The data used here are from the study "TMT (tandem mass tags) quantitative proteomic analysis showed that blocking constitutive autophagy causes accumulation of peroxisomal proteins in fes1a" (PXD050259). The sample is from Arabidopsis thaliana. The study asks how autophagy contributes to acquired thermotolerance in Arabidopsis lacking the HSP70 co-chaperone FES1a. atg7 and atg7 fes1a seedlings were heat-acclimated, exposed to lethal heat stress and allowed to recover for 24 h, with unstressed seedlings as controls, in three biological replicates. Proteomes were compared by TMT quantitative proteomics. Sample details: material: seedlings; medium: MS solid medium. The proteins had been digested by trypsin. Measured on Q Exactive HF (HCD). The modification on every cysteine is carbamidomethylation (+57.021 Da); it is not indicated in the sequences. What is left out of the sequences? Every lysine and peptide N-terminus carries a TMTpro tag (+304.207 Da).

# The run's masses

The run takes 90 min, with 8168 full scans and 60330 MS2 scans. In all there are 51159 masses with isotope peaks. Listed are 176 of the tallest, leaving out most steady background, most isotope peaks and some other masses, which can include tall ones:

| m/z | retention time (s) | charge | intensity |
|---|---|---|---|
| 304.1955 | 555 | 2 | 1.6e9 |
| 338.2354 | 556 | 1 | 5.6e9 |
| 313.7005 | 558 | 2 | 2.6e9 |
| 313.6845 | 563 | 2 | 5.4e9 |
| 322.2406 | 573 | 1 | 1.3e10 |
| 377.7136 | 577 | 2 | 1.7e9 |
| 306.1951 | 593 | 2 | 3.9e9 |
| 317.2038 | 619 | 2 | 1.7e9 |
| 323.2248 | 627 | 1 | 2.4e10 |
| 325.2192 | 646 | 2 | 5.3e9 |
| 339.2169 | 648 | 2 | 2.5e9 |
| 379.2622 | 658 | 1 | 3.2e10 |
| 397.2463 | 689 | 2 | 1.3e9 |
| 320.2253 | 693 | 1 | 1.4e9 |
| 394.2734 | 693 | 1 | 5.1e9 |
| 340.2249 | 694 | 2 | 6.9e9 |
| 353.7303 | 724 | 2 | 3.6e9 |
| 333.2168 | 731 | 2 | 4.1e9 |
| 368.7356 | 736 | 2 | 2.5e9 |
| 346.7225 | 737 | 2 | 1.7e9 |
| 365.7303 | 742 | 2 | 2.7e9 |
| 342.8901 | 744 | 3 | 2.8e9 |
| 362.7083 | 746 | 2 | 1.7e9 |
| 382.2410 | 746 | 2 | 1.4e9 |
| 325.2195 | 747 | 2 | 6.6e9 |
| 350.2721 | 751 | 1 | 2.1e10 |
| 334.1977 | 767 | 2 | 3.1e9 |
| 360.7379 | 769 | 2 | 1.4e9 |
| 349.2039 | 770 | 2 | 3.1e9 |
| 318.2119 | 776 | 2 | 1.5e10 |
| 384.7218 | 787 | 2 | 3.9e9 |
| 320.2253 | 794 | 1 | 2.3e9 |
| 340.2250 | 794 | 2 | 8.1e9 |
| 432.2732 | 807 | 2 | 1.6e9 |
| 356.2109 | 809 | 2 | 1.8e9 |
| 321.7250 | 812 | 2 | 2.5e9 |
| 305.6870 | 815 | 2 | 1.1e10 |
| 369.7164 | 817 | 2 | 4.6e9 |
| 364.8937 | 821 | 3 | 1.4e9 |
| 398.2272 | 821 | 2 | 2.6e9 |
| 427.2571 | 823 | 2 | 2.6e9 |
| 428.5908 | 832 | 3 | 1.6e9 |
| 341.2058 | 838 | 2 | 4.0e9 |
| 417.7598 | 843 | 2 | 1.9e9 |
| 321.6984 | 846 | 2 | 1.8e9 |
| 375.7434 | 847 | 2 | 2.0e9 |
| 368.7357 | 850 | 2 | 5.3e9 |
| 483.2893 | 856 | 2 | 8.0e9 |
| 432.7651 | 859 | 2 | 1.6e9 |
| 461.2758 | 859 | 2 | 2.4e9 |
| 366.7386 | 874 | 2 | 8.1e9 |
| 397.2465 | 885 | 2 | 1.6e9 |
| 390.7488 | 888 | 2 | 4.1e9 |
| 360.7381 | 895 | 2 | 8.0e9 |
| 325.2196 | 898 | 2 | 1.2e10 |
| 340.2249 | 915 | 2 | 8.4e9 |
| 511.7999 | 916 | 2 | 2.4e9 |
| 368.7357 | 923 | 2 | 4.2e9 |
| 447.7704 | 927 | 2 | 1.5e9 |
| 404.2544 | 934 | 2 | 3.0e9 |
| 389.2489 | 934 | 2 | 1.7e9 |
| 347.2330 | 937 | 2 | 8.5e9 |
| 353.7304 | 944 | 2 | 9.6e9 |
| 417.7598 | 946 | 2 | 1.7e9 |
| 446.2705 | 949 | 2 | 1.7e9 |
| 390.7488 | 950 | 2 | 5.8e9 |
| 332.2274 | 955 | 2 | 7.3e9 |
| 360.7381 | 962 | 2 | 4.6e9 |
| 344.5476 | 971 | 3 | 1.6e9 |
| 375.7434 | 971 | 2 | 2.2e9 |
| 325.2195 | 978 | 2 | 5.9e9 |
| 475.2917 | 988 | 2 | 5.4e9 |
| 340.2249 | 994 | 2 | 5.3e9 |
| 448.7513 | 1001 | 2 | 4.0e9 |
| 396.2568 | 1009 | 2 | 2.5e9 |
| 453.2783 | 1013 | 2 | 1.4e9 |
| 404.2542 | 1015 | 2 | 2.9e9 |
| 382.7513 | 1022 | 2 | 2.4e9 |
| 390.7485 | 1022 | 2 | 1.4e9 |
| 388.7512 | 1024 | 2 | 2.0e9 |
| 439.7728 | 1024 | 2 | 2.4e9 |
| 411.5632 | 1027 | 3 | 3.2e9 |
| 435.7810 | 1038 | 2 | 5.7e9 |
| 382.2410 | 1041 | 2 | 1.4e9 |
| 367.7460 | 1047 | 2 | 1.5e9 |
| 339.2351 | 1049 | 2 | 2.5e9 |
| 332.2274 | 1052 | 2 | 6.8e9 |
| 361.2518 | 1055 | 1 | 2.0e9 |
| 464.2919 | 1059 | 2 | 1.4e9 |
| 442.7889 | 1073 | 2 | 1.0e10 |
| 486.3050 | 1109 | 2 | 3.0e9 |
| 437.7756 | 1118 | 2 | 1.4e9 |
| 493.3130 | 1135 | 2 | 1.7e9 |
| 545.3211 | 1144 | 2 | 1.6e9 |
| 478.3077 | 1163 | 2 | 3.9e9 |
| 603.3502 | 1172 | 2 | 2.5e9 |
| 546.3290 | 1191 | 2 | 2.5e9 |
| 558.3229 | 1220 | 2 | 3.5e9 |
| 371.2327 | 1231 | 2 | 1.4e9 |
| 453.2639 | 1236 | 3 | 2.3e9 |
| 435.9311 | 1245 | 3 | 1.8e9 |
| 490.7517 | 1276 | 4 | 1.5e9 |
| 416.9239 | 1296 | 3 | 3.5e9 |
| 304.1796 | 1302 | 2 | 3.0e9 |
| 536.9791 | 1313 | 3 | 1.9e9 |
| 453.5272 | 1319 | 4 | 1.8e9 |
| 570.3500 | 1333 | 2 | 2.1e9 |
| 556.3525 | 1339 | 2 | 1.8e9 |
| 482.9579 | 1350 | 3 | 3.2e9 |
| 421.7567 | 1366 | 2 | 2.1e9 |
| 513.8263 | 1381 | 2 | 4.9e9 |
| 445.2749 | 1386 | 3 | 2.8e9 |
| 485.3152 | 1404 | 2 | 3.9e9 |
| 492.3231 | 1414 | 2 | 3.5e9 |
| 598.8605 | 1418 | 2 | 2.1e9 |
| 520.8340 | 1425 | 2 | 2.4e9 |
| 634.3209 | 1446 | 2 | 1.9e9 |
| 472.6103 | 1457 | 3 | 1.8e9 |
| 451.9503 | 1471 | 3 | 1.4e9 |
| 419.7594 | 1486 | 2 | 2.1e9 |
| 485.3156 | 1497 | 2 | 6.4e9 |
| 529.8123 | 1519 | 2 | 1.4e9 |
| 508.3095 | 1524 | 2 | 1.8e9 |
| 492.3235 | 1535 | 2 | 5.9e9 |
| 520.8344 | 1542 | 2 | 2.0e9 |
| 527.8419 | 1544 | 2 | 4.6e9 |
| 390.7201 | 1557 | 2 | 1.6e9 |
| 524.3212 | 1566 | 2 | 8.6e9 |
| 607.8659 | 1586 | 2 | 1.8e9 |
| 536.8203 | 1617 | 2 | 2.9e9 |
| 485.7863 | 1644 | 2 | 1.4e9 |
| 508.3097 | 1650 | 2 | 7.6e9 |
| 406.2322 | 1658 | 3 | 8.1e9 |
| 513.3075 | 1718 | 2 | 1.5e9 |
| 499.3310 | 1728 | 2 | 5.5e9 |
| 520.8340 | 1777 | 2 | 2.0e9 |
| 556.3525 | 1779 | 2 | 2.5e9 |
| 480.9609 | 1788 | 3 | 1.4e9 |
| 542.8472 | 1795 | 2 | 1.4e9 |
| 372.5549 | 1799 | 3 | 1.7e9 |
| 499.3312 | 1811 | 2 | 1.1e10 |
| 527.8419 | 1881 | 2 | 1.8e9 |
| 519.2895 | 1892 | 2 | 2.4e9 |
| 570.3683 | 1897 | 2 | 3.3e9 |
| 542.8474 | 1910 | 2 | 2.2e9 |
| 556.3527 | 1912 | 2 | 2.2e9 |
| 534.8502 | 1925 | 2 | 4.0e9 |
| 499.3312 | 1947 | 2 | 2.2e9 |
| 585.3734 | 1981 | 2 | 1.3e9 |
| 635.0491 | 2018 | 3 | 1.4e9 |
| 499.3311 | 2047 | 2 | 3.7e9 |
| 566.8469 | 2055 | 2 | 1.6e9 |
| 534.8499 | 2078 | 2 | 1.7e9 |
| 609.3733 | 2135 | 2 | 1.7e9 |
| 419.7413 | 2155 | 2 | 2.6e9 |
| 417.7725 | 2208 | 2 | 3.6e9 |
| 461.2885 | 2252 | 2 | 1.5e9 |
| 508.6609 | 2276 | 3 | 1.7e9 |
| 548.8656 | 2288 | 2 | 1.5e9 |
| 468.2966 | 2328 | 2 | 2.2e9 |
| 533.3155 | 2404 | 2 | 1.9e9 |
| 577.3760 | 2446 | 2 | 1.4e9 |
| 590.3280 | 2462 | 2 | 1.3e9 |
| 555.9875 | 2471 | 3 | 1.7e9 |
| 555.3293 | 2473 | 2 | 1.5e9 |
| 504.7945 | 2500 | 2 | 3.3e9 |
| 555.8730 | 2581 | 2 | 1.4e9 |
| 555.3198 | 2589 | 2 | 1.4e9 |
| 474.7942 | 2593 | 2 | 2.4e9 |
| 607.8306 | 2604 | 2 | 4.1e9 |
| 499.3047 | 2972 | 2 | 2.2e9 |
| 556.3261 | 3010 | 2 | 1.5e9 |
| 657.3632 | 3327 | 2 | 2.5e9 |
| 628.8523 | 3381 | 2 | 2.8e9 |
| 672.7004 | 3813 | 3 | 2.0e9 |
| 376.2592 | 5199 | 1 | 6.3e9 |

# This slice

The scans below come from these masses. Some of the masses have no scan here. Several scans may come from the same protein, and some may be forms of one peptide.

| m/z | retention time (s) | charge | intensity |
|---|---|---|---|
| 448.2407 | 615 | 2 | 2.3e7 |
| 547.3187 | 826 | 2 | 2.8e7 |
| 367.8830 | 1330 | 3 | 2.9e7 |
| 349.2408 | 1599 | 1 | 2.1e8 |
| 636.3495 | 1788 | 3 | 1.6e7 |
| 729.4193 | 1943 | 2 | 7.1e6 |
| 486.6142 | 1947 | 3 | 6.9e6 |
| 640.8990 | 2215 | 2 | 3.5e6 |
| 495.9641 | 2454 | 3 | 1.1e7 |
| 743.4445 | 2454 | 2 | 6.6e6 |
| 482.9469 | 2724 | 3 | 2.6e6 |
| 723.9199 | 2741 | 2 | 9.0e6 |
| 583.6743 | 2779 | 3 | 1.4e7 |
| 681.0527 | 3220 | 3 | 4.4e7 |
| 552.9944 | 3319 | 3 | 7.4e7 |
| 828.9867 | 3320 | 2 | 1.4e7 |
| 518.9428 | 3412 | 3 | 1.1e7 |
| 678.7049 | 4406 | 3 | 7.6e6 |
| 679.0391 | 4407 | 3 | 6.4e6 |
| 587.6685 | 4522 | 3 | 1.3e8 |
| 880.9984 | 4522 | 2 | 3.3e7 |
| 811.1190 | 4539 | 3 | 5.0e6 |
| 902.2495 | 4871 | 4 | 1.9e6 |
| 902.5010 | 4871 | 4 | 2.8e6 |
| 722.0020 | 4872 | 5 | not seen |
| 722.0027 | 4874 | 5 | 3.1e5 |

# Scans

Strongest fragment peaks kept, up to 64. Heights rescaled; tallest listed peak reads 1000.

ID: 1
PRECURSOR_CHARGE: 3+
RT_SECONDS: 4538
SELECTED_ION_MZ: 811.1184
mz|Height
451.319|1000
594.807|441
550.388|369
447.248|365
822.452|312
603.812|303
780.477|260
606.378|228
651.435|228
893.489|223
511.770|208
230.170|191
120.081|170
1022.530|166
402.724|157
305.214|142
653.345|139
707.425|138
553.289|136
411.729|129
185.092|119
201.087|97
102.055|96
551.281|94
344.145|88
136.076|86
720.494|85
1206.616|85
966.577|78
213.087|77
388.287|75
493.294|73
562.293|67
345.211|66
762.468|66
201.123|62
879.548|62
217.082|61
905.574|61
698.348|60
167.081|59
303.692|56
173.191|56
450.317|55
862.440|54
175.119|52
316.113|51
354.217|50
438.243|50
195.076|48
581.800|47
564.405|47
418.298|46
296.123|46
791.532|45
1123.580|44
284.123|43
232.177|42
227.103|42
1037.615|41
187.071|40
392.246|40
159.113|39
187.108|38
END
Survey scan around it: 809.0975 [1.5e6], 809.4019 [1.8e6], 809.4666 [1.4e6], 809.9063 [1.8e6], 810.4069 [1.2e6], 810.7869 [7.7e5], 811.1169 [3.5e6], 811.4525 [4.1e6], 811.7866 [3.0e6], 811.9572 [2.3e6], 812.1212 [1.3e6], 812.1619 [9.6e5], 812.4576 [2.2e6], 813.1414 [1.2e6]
Assigned peaks:
  102.06 immonium E
  159.11 internal-SV-CO
  187.07 internal-DA
  187.11 internal-SV
  201.09 internal-AE
  201.12 internal-TV
  217.08 internal-TD
  305.21 whole tag
  316.11 internal-DAE
  392.25 b1
  451.32 y1
  493.29 b2
  550.39 y2
  606.38 b3
  651.44 y3
  707.43 b4
  762.47 y4-H2O
  780.48 y4
  822.45 b5
  879.55 y5
  893.49 b6
  966.58 y6
  1022.53 b7
  1037.62 y7
  1123.58 b8
  1206.62 b9-H2O
First choice: STLTDAETTVAASVETVK 99%

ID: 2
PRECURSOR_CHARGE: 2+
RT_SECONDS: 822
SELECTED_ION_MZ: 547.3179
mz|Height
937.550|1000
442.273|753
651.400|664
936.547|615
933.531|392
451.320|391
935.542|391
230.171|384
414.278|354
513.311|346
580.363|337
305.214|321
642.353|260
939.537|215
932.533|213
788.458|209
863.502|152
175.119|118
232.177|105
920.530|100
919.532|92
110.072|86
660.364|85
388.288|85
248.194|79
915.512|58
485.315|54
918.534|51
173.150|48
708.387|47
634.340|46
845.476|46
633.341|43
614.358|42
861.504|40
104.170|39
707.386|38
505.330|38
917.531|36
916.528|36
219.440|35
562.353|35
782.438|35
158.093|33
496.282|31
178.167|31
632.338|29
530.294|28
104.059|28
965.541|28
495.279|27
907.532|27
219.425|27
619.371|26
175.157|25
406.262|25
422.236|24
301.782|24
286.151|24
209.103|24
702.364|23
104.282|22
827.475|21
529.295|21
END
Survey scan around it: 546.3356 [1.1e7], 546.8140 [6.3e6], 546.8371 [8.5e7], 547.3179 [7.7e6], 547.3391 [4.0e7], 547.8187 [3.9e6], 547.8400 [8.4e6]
Assigned peaks:
  158.09 y1-NH3
  175.12 y1
  286.15 y5-H2O++
  305.21 whole tag
  406.26 b1
  505.33 b2
  619.37 b3
First choice: TVNQTAR 85%; else another sequence or form 15%

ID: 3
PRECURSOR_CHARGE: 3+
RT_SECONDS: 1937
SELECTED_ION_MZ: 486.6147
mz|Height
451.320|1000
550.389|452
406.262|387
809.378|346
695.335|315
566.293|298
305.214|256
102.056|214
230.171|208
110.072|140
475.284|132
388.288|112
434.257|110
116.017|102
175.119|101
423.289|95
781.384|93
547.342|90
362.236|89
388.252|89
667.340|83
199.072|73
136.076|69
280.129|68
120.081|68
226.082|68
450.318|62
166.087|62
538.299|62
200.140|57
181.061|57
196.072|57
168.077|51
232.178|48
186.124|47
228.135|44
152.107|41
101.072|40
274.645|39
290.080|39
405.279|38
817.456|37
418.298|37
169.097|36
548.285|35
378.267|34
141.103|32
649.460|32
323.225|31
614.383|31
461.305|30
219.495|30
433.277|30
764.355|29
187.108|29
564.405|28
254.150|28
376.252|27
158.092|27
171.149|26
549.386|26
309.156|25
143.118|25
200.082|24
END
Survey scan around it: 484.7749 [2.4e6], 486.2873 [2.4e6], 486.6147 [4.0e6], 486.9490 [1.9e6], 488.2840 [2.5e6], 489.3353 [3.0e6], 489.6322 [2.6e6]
Assigned peaks:
  102.06 immonium E
  290.08 internal-CE
  305.21 whole tag
  378.27 a1
  406.26 b1
  451.32 y1
  538.30 a2
  548.29 b2-H2O
  550.39 y2
  566.29 b2
  649.46 y3
  667.34 a3
  695.34 b3
  781.38 a4
  809.38 b4
First choice: TCENVVK 99%

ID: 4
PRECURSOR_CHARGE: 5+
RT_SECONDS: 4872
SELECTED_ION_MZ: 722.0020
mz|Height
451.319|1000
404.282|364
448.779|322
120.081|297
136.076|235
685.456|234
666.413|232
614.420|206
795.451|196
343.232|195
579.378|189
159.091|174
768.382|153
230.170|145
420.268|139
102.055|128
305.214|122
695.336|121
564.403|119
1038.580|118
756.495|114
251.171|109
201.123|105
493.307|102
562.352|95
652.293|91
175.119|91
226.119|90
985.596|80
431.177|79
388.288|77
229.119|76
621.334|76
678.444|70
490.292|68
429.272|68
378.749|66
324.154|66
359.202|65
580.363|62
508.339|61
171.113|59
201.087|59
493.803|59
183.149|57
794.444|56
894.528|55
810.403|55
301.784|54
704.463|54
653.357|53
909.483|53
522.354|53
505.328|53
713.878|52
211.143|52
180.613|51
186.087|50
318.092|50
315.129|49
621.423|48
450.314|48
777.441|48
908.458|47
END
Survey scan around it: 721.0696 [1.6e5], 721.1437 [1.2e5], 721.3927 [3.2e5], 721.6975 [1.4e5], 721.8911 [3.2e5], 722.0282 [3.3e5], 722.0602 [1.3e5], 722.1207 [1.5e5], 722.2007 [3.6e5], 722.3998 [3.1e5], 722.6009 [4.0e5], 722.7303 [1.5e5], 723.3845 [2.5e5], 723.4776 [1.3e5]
Assigned peaks:
  102.06 immonium E
  305.21 whole tag
  315.13 internal-ENA
  318.09 internal-DSD
  404.28 b1
  431.18 internal-LDSD
  451.32 y1
  562.35 y2-NH3
  579.38 y2
  614.42 b3
  666.41 y3
  685.46 b4
  756.50 b5
  777.44 y4-H2O
  795.45 y4
  894.53 y5
  985.60 b8
  1038.58 y7
First choice: VPIAATGAISIENAEIAVLDSDIGSVESQK 90%

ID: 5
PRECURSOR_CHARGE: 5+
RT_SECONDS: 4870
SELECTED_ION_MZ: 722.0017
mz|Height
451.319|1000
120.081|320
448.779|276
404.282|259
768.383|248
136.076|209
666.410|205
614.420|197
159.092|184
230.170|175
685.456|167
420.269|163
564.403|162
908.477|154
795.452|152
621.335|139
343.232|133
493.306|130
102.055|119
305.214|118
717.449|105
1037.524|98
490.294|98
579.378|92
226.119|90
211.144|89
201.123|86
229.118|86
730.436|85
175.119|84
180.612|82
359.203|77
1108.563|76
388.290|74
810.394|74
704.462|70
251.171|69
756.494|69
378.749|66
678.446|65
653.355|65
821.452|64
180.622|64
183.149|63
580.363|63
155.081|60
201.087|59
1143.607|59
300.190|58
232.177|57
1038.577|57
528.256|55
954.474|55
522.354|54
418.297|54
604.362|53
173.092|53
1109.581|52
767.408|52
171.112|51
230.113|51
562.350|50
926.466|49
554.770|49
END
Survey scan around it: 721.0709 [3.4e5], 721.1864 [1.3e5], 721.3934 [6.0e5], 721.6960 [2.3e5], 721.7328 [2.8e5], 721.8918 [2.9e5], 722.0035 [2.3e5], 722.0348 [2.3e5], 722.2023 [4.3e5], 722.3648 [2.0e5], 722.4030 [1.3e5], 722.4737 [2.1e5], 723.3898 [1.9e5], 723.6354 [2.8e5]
The same precursor as scan 4 and at about the same time. The peaks in common include that scan's b3, b4, b5, y1, y2, y3, y4 and y7.
Assigned peaks:
  102.06 immonium E
  230.11 internal-ATG
  305.21 whole tag
  404.28 b1
  451.32 y1
  562.35 y2-NH3
  579.38 y2
  614.42 b3
  666.41 y3
  685.46 b4
  756.49 b5
  795.45 y4
  1038.58 y7
First choice: VPIAATGAISIENAEIAVLDSDIGSVESQK 90%

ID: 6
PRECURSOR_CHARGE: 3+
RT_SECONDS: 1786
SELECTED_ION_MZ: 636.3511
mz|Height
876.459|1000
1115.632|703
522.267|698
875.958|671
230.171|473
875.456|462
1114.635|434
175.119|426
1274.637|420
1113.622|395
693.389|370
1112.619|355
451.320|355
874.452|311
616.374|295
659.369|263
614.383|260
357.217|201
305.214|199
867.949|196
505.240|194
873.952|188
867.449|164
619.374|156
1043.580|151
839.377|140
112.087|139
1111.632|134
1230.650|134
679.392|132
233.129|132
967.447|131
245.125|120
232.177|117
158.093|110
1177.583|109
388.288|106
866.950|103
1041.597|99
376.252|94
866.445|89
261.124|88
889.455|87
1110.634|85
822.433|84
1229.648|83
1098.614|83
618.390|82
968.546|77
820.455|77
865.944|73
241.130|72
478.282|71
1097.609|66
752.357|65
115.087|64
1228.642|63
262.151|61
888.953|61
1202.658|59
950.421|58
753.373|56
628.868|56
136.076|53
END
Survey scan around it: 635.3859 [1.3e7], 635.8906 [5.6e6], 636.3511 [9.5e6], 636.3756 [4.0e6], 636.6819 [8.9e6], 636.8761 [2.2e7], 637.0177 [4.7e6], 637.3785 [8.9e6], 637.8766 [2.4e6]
Assigned peaks:
  112.09 immonium R-NH3
  136.08 immonium Y
  158.09 y1-NH3
  175.12 y1
  245.13 y2-NH3
  262.15 y2
  305.21 whole tag
  357.22 b4-NH3++
  376.25 b1
  505.24 y4-NH3
  522.27 y4
  616.37 b3-NH3
  628.87 b9++
  693.39 b10++
  752.36 y6
  950.42 y8-NH3
  967.45 y8
  1177.58 y10
  1274.64 y11
First choice: ATRPPLQSTEPYSR 99%

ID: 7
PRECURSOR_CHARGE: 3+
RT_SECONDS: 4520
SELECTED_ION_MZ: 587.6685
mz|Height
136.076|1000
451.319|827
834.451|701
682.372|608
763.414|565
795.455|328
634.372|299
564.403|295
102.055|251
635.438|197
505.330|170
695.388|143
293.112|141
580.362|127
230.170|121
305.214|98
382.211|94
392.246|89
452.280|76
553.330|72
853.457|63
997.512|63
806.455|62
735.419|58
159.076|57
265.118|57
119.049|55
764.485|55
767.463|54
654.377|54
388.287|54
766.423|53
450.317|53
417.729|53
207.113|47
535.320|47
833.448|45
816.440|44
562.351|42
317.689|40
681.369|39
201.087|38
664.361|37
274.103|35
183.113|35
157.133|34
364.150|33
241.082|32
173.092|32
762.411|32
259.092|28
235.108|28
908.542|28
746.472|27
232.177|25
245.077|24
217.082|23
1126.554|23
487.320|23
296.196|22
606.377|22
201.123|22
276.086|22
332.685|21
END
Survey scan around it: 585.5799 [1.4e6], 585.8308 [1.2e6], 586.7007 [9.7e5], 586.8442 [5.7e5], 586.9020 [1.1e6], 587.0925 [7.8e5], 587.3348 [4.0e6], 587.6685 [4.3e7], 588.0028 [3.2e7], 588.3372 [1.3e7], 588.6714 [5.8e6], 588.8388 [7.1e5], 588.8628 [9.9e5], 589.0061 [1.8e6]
Assigned peaks:
  102.06 immonium E
  136.08 immonium Y
  173.09 internal-EA-CO
  201.09 internal-EA
  207.11 internal-AY-CO
  235.11 internal-AY
  241.08 internal-EE-H2O
  259.09 internal-EE
  265.12 internal-YE-CO
  293.11 internal-YE
  305.21 whole tag
  364.15 internal-EAY
  392.25 b1
  451.32 y1
  487.32 b2-H2O
  505.33 b2
  564.40 y2
  606.38 a3
  634.37 b3
  635.44 y3
  735.42 a4
  746.47 y4-H2O
  763.41 b4
  764.49 y4
  806.46 a5
  816.44 b5-H2O
  834.45 b5
  997.51 b6
  1126.55 b7
First choice: SLEEAYEALK 99%

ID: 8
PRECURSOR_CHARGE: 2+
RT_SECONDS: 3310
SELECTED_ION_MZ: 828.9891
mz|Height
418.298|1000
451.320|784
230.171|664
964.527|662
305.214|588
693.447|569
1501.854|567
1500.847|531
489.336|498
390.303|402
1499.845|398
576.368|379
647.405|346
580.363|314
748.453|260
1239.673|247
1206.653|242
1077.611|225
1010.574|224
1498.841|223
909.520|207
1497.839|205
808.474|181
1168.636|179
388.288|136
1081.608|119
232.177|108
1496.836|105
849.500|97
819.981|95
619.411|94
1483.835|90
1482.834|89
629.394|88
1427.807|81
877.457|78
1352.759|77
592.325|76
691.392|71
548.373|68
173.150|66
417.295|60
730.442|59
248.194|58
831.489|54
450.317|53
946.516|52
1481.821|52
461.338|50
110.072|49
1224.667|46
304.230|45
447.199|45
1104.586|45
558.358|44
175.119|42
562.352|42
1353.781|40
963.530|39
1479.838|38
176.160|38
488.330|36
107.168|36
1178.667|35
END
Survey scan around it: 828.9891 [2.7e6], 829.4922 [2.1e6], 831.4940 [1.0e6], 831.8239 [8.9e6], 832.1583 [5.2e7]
Assigned peaks:
  305.21 whole tag
  390.30 a1
  418.30 b1
  451.32 y1
  461.34 a2
  489.34 b2
  548.37 a3
  558.36 b3-H2O
  562.35 y2-H2O
  576.37 b3
  580.36 y2
  619.41 a4
  629.39 b4-H2O
  647.41 b4
  693.45 y3
  730.44 b5-H2O
  748.45 b5
  808.47 y4
  819.98 prec-H2O++
  831.49 b6-H2O
  849.50 b6
  909.52 y5
  946.52 b7-H2O
  964.53 b7
  1010.57 y6
  1077.61 b8
  1081.61 y7
  1168.64 y8
  1178.67 a9
  1206.65 b9
  1239.67 y9
First choice: LASATTDLEK 99%

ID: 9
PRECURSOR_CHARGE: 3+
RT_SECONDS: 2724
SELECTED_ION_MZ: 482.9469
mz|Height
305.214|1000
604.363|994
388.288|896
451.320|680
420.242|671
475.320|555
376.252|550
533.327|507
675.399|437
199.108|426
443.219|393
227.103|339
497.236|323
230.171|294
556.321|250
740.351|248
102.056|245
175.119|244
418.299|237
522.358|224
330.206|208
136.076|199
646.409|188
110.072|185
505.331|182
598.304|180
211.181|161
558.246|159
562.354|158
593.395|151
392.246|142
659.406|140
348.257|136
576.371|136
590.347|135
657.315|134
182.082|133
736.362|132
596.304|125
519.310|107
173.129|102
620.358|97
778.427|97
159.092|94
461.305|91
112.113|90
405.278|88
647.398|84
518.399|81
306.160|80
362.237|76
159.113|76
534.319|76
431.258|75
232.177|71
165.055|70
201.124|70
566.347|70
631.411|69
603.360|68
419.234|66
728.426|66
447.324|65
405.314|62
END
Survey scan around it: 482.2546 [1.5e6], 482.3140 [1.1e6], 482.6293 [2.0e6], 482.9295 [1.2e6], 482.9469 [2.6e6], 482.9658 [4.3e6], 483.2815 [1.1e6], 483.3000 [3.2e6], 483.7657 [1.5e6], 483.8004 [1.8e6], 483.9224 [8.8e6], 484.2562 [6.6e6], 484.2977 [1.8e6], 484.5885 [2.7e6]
Assigned peaks:
  102.06 immonium E
  175.12 y1
  305.21 whole tag
  392.25 b1
  505.33 b2
  556.32 y5
  778.43 b5
First choice: SIESGIPVNAR 70%; else LGDFGMAK 10%; else another sequence or form 20%
The fragments do not clearly separate these candidates.
Probable second peptide in the scan: DIIM(ox)VDHMR/3 at m/z 483.92, with y2 306.16, y3 443.22, b2 533.33, y4 558.25, b3 646.41, y5 657.32

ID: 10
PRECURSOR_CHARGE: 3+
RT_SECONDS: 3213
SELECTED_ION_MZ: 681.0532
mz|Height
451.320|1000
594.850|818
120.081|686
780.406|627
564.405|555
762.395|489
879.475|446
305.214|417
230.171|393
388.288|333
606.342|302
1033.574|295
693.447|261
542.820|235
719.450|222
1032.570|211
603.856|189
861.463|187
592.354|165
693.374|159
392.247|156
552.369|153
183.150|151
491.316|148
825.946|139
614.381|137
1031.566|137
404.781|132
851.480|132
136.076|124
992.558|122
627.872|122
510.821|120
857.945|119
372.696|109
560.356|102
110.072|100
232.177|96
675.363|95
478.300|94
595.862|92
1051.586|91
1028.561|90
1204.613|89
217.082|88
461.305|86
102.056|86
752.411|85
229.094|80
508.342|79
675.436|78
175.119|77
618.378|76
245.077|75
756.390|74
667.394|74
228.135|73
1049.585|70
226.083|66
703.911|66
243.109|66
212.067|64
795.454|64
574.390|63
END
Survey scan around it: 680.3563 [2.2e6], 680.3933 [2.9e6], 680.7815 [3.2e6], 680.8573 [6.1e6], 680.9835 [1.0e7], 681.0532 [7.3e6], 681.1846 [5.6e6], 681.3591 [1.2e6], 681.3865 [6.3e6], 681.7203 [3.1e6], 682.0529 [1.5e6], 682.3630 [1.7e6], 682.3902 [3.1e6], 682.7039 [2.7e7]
Assigned peaks:
  102.06 immonium E
  228.14 internal-IN
  229.09 internal-NN
  243.11 internal-NQ
  305.21 whole tag
  392.25 b1
  451.32 y1
  491.32 b2
  564.41 y2
  606.34 b3
  675.36 b4-H2O
  675.44 y3-H2O
  693.37 b4
  693.45 y3
  752.41 a5
  762.40 b5-H2O
  780.41 b5
  851.48 a6
  861.46 b6-H2O
  879.48 b6
  992.56 b7
  1032.57 y6-NH3
  1049.59 y6
First choice: SVDSSVINNQELK 99%

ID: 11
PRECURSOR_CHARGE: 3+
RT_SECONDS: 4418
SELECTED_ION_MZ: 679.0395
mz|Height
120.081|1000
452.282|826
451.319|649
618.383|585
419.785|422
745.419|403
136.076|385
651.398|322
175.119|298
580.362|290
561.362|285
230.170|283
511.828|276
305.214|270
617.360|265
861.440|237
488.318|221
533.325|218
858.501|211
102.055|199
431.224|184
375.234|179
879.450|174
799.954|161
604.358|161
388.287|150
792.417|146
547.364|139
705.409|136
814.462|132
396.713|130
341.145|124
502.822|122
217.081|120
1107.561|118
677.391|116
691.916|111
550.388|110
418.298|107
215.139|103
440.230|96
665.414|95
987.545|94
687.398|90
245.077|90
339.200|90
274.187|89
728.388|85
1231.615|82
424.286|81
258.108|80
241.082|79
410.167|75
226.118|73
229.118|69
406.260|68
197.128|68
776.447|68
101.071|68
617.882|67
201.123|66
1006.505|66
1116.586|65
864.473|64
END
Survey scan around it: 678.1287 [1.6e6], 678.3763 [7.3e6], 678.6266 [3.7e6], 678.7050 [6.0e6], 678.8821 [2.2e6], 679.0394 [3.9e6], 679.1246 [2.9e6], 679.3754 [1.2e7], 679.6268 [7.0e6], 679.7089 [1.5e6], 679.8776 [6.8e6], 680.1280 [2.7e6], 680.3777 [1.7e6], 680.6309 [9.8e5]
Assigned peaks:
  101.07 immonium Q
  102.06 immonium E
  120.08 immonium F
  136.08 immonium Y
  305.21 whole tag
  341.15 internal-PQD
  424.29 a1
  451.32 y1
  452.28 b1
  580.36 y2
  651.40 y3
  677.39 b3
  792.42 b4
  814.46 y4
  861.44 b5-H2O
  879.45 b5
  1107.56 b7
First choice: FPQDSVELYAEK with an M+1 precursor 99%

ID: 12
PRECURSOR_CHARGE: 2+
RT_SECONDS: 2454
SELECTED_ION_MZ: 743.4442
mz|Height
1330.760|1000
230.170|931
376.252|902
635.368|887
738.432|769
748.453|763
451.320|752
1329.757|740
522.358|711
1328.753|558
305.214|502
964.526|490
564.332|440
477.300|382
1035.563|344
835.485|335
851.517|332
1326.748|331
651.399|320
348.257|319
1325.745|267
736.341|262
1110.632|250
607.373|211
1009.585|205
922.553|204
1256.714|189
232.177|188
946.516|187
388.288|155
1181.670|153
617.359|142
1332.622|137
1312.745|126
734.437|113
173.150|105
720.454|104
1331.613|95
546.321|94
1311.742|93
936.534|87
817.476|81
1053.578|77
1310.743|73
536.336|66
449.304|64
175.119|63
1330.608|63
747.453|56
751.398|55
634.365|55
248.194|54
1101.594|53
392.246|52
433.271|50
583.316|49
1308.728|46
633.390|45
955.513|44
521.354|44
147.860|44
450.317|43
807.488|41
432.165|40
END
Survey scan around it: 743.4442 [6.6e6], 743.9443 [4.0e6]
Assigned peaks:
  305.21 whole tag
  348.26 a1
  376.25 b1
  449.30 a2
  451.32 y1
  477.30 b2
  522.36 y2
  536.34 a3
  546.32 b3-H2O
  564.33 b3
  607.37 a4
  617.36 b4-H2O
  633.39 y3-H2O
  635.37 b4
  651.40 y3
  720.45 a5
  734.44 prec-H2O++
  738.43 y4
  748.45 b5
  807.49 a6
  817.48 b6-H2O
  835.49 b6
  851.52 y5
  922.55 y6
  936.53 a7
  946.52 b7-H2O
  964.53 b7
  1009.59 y7
  1035.56 b8
  1110.63 y8
First choice: ATSALSEAK 99%

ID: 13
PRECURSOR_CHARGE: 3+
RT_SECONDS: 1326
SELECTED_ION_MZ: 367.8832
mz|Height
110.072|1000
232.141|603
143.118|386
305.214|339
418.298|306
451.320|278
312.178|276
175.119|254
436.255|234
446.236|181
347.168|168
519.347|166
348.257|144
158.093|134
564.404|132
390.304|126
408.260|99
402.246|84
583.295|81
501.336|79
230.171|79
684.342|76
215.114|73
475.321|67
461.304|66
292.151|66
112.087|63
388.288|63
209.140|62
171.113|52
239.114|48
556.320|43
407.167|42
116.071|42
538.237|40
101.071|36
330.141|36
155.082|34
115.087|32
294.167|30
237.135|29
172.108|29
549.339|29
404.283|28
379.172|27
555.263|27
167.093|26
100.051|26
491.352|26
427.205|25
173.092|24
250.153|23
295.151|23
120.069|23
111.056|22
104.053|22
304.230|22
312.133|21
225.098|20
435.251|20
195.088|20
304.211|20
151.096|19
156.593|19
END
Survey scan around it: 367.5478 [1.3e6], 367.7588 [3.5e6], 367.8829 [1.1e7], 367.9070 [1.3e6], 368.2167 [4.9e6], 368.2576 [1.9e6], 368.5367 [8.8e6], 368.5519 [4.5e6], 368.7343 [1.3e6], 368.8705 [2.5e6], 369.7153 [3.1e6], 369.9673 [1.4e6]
Assigned peaks:
  110.07 immonium H
  112.09 immonium R-NH3
  158.09 y1-NH3
  175.12 y1
  209.14 internal-HV-CO
  215.11 y2-NH3
  232.14 y2
  237.14 internal-HV
  239.11 internal-TH
  292.15 y5++
  305.21 whole tag
  330.14 y3-NH3
  347.17 y3
  390.30 a1
  418.30 b1
  446.24 y4
  491.35 a2
  501.34 b2-H2O
  519.35 b2
  583.30 y5
  684.34 y6
First choice: LTHVDGR 99%

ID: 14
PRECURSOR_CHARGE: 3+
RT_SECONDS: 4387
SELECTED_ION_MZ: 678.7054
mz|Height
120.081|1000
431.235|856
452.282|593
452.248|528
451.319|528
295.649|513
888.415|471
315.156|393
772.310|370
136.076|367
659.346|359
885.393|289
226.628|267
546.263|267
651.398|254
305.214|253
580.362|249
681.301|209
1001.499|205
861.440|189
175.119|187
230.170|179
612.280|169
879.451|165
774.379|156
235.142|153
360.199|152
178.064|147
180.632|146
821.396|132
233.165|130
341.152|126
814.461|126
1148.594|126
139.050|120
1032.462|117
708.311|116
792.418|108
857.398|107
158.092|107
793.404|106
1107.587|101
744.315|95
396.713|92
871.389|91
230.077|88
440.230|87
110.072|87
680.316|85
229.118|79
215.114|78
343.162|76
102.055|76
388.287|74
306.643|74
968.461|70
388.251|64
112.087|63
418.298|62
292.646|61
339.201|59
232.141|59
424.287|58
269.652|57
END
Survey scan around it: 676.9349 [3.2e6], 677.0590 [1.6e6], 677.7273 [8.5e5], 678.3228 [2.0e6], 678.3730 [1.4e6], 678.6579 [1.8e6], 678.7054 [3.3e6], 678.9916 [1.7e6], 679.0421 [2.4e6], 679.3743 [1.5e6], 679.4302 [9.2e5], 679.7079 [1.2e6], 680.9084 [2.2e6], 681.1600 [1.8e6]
Assigned peaks:
  102.06 immonium E
  120.08 immonium F
  136.08 immonium Y
  305.21 whole tag
  424.29 a1
  451.32 y1
  452.28 b1
  580.36 y2
  651.40 y3
  792.42 b4
  814.46 y4
  861.44 b5-H2O
  879.45 b5
First choice: FPQDSVELYAEK 99%
Probable second peptide in the scan: M(ox)CCLFINDLDAGAGR/3 at m/z 678.32, with y1 175.12, y2 232.14, y4 360.20, y5 431.24, y6 546.26, b2 612.28, y7 659.35, b3 772.31, b4 885.39, y9 888.42, y10 1001.50, b5 1032.46

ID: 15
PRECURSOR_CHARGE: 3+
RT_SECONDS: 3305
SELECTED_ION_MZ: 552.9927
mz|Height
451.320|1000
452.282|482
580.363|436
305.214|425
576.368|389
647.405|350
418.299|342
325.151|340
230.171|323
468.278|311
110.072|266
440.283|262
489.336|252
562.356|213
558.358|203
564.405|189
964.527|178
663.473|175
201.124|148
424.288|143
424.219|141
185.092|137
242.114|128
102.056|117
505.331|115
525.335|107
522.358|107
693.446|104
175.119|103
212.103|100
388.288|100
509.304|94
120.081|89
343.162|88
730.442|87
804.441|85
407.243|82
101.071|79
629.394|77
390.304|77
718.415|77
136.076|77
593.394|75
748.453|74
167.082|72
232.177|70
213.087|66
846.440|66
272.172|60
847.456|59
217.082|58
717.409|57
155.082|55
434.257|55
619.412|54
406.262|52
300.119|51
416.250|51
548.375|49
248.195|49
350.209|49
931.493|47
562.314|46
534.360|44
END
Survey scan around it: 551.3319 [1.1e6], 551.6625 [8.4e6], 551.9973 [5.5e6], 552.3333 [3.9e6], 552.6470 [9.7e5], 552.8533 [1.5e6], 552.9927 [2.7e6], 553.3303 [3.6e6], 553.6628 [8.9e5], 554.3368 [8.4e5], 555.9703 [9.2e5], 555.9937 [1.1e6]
Same neutral mass as scan 8, in a different charge state and at about the same time. Shared peaks include scan 8's b2, b3, b4, b5, b7, y1, y2 and y3.
Assigned peaks:
  102.06 immonium E
  305.21 whole tag
  390.30 a1
  418.30 b1
  451.32 y1
  489.34 b2
  548.38 a3
  558.36 b3-H2O
  562.36 y2-H2O
  576.37 b3
  580.36 y2
  619.41 a4
  629.39 b4-H2O
  647.41 b4
  693.45 y3
  730.44 b5-H2O
  748.45 b5
  964.53 b7
First choice: LASATTDLEK 99%

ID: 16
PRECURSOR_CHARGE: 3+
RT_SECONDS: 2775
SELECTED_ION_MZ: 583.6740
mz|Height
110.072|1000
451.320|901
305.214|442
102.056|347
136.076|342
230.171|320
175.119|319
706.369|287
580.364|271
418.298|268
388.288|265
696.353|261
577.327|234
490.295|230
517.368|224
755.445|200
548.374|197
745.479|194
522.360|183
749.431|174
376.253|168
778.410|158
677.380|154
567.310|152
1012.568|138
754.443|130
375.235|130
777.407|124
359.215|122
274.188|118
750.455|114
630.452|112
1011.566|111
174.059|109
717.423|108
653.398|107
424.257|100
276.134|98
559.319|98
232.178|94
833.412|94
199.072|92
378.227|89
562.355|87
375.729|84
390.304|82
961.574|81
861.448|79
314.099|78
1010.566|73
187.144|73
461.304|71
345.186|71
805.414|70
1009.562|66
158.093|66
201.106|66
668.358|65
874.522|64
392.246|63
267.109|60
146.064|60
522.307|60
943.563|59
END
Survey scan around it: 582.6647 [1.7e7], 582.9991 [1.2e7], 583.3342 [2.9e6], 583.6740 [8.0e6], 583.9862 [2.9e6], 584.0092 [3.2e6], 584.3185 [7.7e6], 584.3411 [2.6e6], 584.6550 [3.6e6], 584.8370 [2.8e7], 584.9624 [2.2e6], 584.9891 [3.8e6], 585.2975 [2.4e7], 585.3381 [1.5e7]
Assigned peaks:
  102.06 immonium E
  110.07 immonium H
  305.21 whole tag
  359.22 y3++
  390.30 a1
  418.30 b1
  451.32 y1
  517.37 b2
  562.36 y2-H2O
  580.36 y2
  630.45 b3
  717.42 y3
  745.48 b4
  874.52 b5
First choice: IVLDESAHEK 99%
Probable second peptide in the scan: FDEHAPPMAK/3 at m/z 584.32, with y2 522.36, b2 567.31, y3 653.40, b3 696.35, y4 750.46, b4 833.41

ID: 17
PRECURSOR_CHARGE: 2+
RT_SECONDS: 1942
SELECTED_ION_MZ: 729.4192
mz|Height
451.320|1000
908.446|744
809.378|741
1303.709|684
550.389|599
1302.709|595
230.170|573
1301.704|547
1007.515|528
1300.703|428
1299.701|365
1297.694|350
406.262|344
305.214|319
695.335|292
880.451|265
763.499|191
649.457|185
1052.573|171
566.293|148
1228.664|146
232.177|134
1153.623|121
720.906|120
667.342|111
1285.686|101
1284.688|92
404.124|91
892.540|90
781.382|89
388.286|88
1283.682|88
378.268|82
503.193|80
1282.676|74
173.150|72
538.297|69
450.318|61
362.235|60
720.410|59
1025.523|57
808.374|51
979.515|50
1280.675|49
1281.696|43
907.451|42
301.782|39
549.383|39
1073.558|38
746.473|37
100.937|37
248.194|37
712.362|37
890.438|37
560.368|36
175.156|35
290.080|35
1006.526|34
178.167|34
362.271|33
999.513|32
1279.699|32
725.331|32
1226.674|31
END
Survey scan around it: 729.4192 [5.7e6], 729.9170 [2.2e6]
The same neutral mass as scan 3, in a different charge state and at about the same time. Recurring here: scan 3's b1, b2, b3, b4, y1, y2 and y3.
Assigned peaks:
  290.08 internal-CE
  305.21 whole tag
  378.27 a1
  404.12 internal-CEN
  406.26 b1
  451.32 y1
  503.19 internal-CENV
  538.30 a2
  550.39 y2
  566.29 b2
  649.46 y3
  667.34 a3
  695.34 b3
  720.41 prec-H2O++
  720.91 prec-NH3++
  746.47 y4-NH3
  763.50 y4
  781.38 a4
  809.38 b4
  880.45 a5
  890.44 b5-H2O
  892.54 y5
  908.45 b5
  979.52 a6
  1007.52 b6
  1052.57 y6
First choice: TCENVVK 99%

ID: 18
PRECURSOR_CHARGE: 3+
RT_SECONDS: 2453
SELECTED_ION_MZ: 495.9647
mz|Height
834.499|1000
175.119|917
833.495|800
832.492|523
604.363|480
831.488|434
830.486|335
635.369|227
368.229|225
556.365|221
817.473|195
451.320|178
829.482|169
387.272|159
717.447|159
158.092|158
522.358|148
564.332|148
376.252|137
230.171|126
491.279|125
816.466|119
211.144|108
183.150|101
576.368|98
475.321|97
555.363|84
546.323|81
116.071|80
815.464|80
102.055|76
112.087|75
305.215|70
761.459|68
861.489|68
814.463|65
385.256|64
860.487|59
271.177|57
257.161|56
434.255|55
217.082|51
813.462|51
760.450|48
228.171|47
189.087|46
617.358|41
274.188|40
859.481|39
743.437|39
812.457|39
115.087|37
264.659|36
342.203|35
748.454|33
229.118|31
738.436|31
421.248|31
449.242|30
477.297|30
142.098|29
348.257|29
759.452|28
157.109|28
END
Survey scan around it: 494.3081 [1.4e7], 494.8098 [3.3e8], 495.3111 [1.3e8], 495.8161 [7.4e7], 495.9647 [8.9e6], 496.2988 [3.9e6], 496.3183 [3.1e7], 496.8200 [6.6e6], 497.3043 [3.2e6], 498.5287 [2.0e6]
Same neutral mass as scan 12, at another charge and at about the same time. Shared peaks include scan 12's b1, b2, b3, b4, b5, y1, y2 and y4.
Assigned peaks:
  102.06 immonium E
  305.22 whole tag
  348.26 a1
  376.25 b1
  451.32 y1
  477.30 b2
  522.36 y2
  546.32 b3-H2O
  564.33 b3
  617.36 b4-H2O
  635.37 b4
  738.44 y4
  743.44 prec++
  748.45 b5
  817.47 b6-H2O
First choice: ATSALSEAK 99%

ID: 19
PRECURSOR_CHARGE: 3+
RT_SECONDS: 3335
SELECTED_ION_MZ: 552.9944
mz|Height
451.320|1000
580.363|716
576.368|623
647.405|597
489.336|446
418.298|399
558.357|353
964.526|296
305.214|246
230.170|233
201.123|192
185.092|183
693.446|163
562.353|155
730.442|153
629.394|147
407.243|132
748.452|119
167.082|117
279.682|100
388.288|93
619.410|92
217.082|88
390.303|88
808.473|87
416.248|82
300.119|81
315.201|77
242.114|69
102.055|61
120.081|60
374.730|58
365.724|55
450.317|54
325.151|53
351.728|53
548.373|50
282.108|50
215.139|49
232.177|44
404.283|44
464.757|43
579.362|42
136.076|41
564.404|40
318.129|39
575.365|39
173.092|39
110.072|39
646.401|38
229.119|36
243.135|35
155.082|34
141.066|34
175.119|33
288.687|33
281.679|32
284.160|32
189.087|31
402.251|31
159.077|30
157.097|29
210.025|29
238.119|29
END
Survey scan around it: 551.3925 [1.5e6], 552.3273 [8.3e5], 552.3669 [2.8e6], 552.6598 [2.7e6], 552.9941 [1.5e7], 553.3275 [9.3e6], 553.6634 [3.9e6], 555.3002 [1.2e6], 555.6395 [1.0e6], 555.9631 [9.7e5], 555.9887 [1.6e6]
The same neutral mass as scan 8, in a different charge state and at about the same time. Recurring here: scan 8's b3, b4, b5, b7, y1, y2, y3 and y4.
Assigned peaks:
  102.06 immonium E
  141.07 internal-AS-H2O
  155.08 internal-AT-H2O
  159.08 internal-AS
  173.09 internal-AT
  189.09 internal-TD-CO
  201.12 internal-DL-CO
  215.14 internal-LE-CO
  217.08 internal-TD
  229.12 internal-DL
  243.14 internal-LE
  281.68 y2-H2O++
  300.12 internal-TTD-H2O
  305.21 whole tag
  318.13 internal-TTD
  390.30 a1
  418.30 b1
  451.32 y1
  489.34 b2
  548.37 a3
  558.36 b3-H2O
  562.35 y2-H2O
  576.37 b3
  580.36 y2
  619.41 a4
  629.39 b4-H2O
  647.41 b4
  693.45 y3
  730.44 b5-H2O
  748.45 b5
  808.47 y4
  964.53 b7
First choice: LASATTDLEK 99%

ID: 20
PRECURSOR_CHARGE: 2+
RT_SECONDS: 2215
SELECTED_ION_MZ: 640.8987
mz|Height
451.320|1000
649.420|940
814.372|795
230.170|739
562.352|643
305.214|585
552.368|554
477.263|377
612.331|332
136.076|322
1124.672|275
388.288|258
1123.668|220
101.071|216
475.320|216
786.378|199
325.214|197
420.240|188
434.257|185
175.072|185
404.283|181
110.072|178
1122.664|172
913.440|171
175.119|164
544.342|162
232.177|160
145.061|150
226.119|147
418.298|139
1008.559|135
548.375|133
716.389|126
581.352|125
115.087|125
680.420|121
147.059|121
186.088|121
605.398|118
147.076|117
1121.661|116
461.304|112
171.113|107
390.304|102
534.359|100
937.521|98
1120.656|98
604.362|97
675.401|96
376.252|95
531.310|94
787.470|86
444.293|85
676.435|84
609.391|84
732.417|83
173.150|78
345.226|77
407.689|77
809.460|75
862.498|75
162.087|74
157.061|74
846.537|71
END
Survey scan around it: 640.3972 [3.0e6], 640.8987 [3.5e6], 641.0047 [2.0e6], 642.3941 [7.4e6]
Assigned peaks:
  305.21 whole tag
  390.30 a1
  418.30 b1
  451.32 y1
  475.32 b2
  548.38 y2
  604.36 b3
  605.40 y3
  675.40 b4
  676.44 y4
  732.42 b5
  787.47 y5-H2O
  862.50 y6
First choice: IGEAGPK with an M+1 precursor 99%

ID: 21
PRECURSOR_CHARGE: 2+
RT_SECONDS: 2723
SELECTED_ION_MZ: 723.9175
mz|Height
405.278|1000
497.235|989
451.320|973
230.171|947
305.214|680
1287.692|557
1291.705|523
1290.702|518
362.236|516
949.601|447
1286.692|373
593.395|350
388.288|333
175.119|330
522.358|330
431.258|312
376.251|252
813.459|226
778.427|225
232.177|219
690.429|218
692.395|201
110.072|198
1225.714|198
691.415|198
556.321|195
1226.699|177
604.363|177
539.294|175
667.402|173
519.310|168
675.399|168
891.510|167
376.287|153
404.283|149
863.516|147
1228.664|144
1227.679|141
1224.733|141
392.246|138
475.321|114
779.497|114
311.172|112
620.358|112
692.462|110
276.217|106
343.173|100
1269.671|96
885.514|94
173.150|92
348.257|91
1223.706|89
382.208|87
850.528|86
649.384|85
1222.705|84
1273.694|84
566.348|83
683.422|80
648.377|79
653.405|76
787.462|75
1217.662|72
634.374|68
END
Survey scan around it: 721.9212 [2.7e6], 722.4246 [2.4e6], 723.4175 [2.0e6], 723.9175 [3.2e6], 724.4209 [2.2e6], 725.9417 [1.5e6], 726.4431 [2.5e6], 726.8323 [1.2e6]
Assigned peaks:
  175.12 y1
  305.21 whole tag
  343.17 y3-NH3
  392.25 b1
  539.29 y5-NH3
  556.32 y5
  634.37 b3
  778.43 b5
  813.46 y8
  863.52 a6
  891.51 b6
First choice: SIESGIPVNAR 90%

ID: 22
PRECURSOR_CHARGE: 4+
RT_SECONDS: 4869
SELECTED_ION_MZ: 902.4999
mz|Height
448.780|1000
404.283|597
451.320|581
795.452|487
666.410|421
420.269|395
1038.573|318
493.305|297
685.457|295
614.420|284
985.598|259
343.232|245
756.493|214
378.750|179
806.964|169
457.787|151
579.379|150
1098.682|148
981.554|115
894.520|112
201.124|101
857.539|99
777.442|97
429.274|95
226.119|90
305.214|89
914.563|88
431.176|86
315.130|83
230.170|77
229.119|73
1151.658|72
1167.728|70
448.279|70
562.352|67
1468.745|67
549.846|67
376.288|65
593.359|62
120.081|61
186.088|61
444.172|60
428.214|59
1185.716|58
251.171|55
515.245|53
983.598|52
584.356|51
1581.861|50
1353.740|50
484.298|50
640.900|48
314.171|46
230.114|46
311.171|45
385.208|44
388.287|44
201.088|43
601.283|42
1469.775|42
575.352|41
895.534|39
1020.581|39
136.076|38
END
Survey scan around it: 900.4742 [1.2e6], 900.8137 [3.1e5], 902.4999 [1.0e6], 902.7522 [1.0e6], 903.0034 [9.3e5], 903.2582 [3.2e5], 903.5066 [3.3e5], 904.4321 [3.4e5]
Assigned peaks:
  186.09 internal-NA
  201.09 internal-AE
  201.12 internal-IS
  229.12 internal-LD
  230.11 internal-ATG
  305.21 whole tag
  314.17 internal-AEI
  315.13 internal-ENA
  376.29 a1
  385.21 internal-AEIA
  404.28 b1
  428.21 internal-IENA
  431.18 internal-LDSD
  444.17 internal-ENAE
  451.32 y1
  562.35 y2-NH3
  579.38 y2
  614.42 b3
  666.41 y3
  685.46 b4
  756.49 b5
  777.44 y4-H2O
  795.45 y4
  857.54 b6
  894.52 y5
  914.56 b7
  981.55 y6
  985.60 b8
  1038.57 y7
  1098.68 b9
  1151.66 y8
  1185.72 b10
  1468.75 y11
First choice: VPIAATGAISIENAEIAVLDSDIGSVESQK with an M+1 precursor 98%

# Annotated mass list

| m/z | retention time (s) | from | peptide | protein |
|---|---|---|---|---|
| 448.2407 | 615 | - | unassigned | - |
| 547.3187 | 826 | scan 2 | TVNQTAR | Expressed protein (O80858) |
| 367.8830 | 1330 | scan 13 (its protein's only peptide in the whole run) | LTHVDGR | USP (rests on one peptide) |
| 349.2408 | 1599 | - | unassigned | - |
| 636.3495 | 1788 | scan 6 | ATRPPLQSTEPYSR | RPN2 |
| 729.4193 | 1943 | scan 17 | TCENVVK | RPN2 |
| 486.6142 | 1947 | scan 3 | TCENVVK | RPN2 |
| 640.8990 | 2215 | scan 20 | IGEAGPK with an M+1 precursor | RPN2 |
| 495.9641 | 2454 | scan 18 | ATSALSEAK | Expressed protein (O80858) |
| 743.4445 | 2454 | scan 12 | ATSALSEAK | Expressed protein (O80858) |
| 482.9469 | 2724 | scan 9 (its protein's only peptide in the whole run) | SIESGIPVNAR (uncertain) | ACBP2, if the peptide is right (rests on one peptide) |
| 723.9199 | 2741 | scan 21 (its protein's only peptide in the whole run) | SIESGIPVNAR | ACBP2 (rests on one peptide) |
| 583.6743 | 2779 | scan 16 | IVLDESAHEK | RPN2 |
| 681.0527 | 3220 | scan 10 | SVDSSVINNQELK | RPN2 |
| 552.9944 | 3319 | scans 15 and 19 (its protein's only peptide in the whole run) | LASATTDLEK | At5g47030 (rests on one peptide) |
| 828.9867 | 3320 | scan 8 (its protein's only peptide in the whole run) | LASATTDLEK | At5g47030 (rests on one peptide) |
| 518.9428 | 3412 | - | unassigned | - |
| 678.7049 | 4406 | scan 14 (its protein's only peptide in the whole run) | FPQDSVELYAEK | RPS3C (rests on one peptide) |
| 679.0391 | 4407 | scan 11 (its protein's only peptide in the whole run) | FPQDSVELYAEK with an M+1 precursor | RPS3C (rests on one peptide) |
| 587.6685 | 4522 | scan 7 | SLEEAYEALK | RPN2 |
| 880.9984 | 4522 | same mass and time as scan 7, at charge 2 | SLEEAYEALK | RPN2 |
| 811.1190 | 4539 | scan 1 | STLTDAETTVAASVETVK | Expressed protein (O80858) |
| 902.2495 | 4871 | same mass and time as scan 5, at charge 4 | VPIAATGAISIENAEIAVLDSDIGSVESQK | RPN2 |
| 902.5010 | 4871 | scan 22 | VPIAATGAISIENAEIAVLDSDIGSVESQK with an M+1 precursor | RPN2 |
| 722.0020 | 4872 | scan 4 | VPIAATGAISIENAEIAVLDSDIGSVESQK | RPN2 |
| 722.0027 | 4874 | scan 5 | VPIAATGAISIENAEIAVLDSDIGSVESQK | RPN2 |

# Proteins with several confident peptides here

- Scans 1, 2, 12 and 18: 3 peptides of Expressed protein (At2g30930, O80858). These scans cover residues 8-16 and 36-60 of its 164 residues.
- Scans 3, 4, 5, 6, 7, 10, 16, 17, 20 and 22: 7 peptides of Dolichyl-diphosphooligosaccharide--protein glycosyltransferase subunit 2 (RPN2, Q93Z16). These scans cover residues 49-58, 75-81, 107-113, 356-368, 396-405, 415-444 and 559-572 of its 691 residues.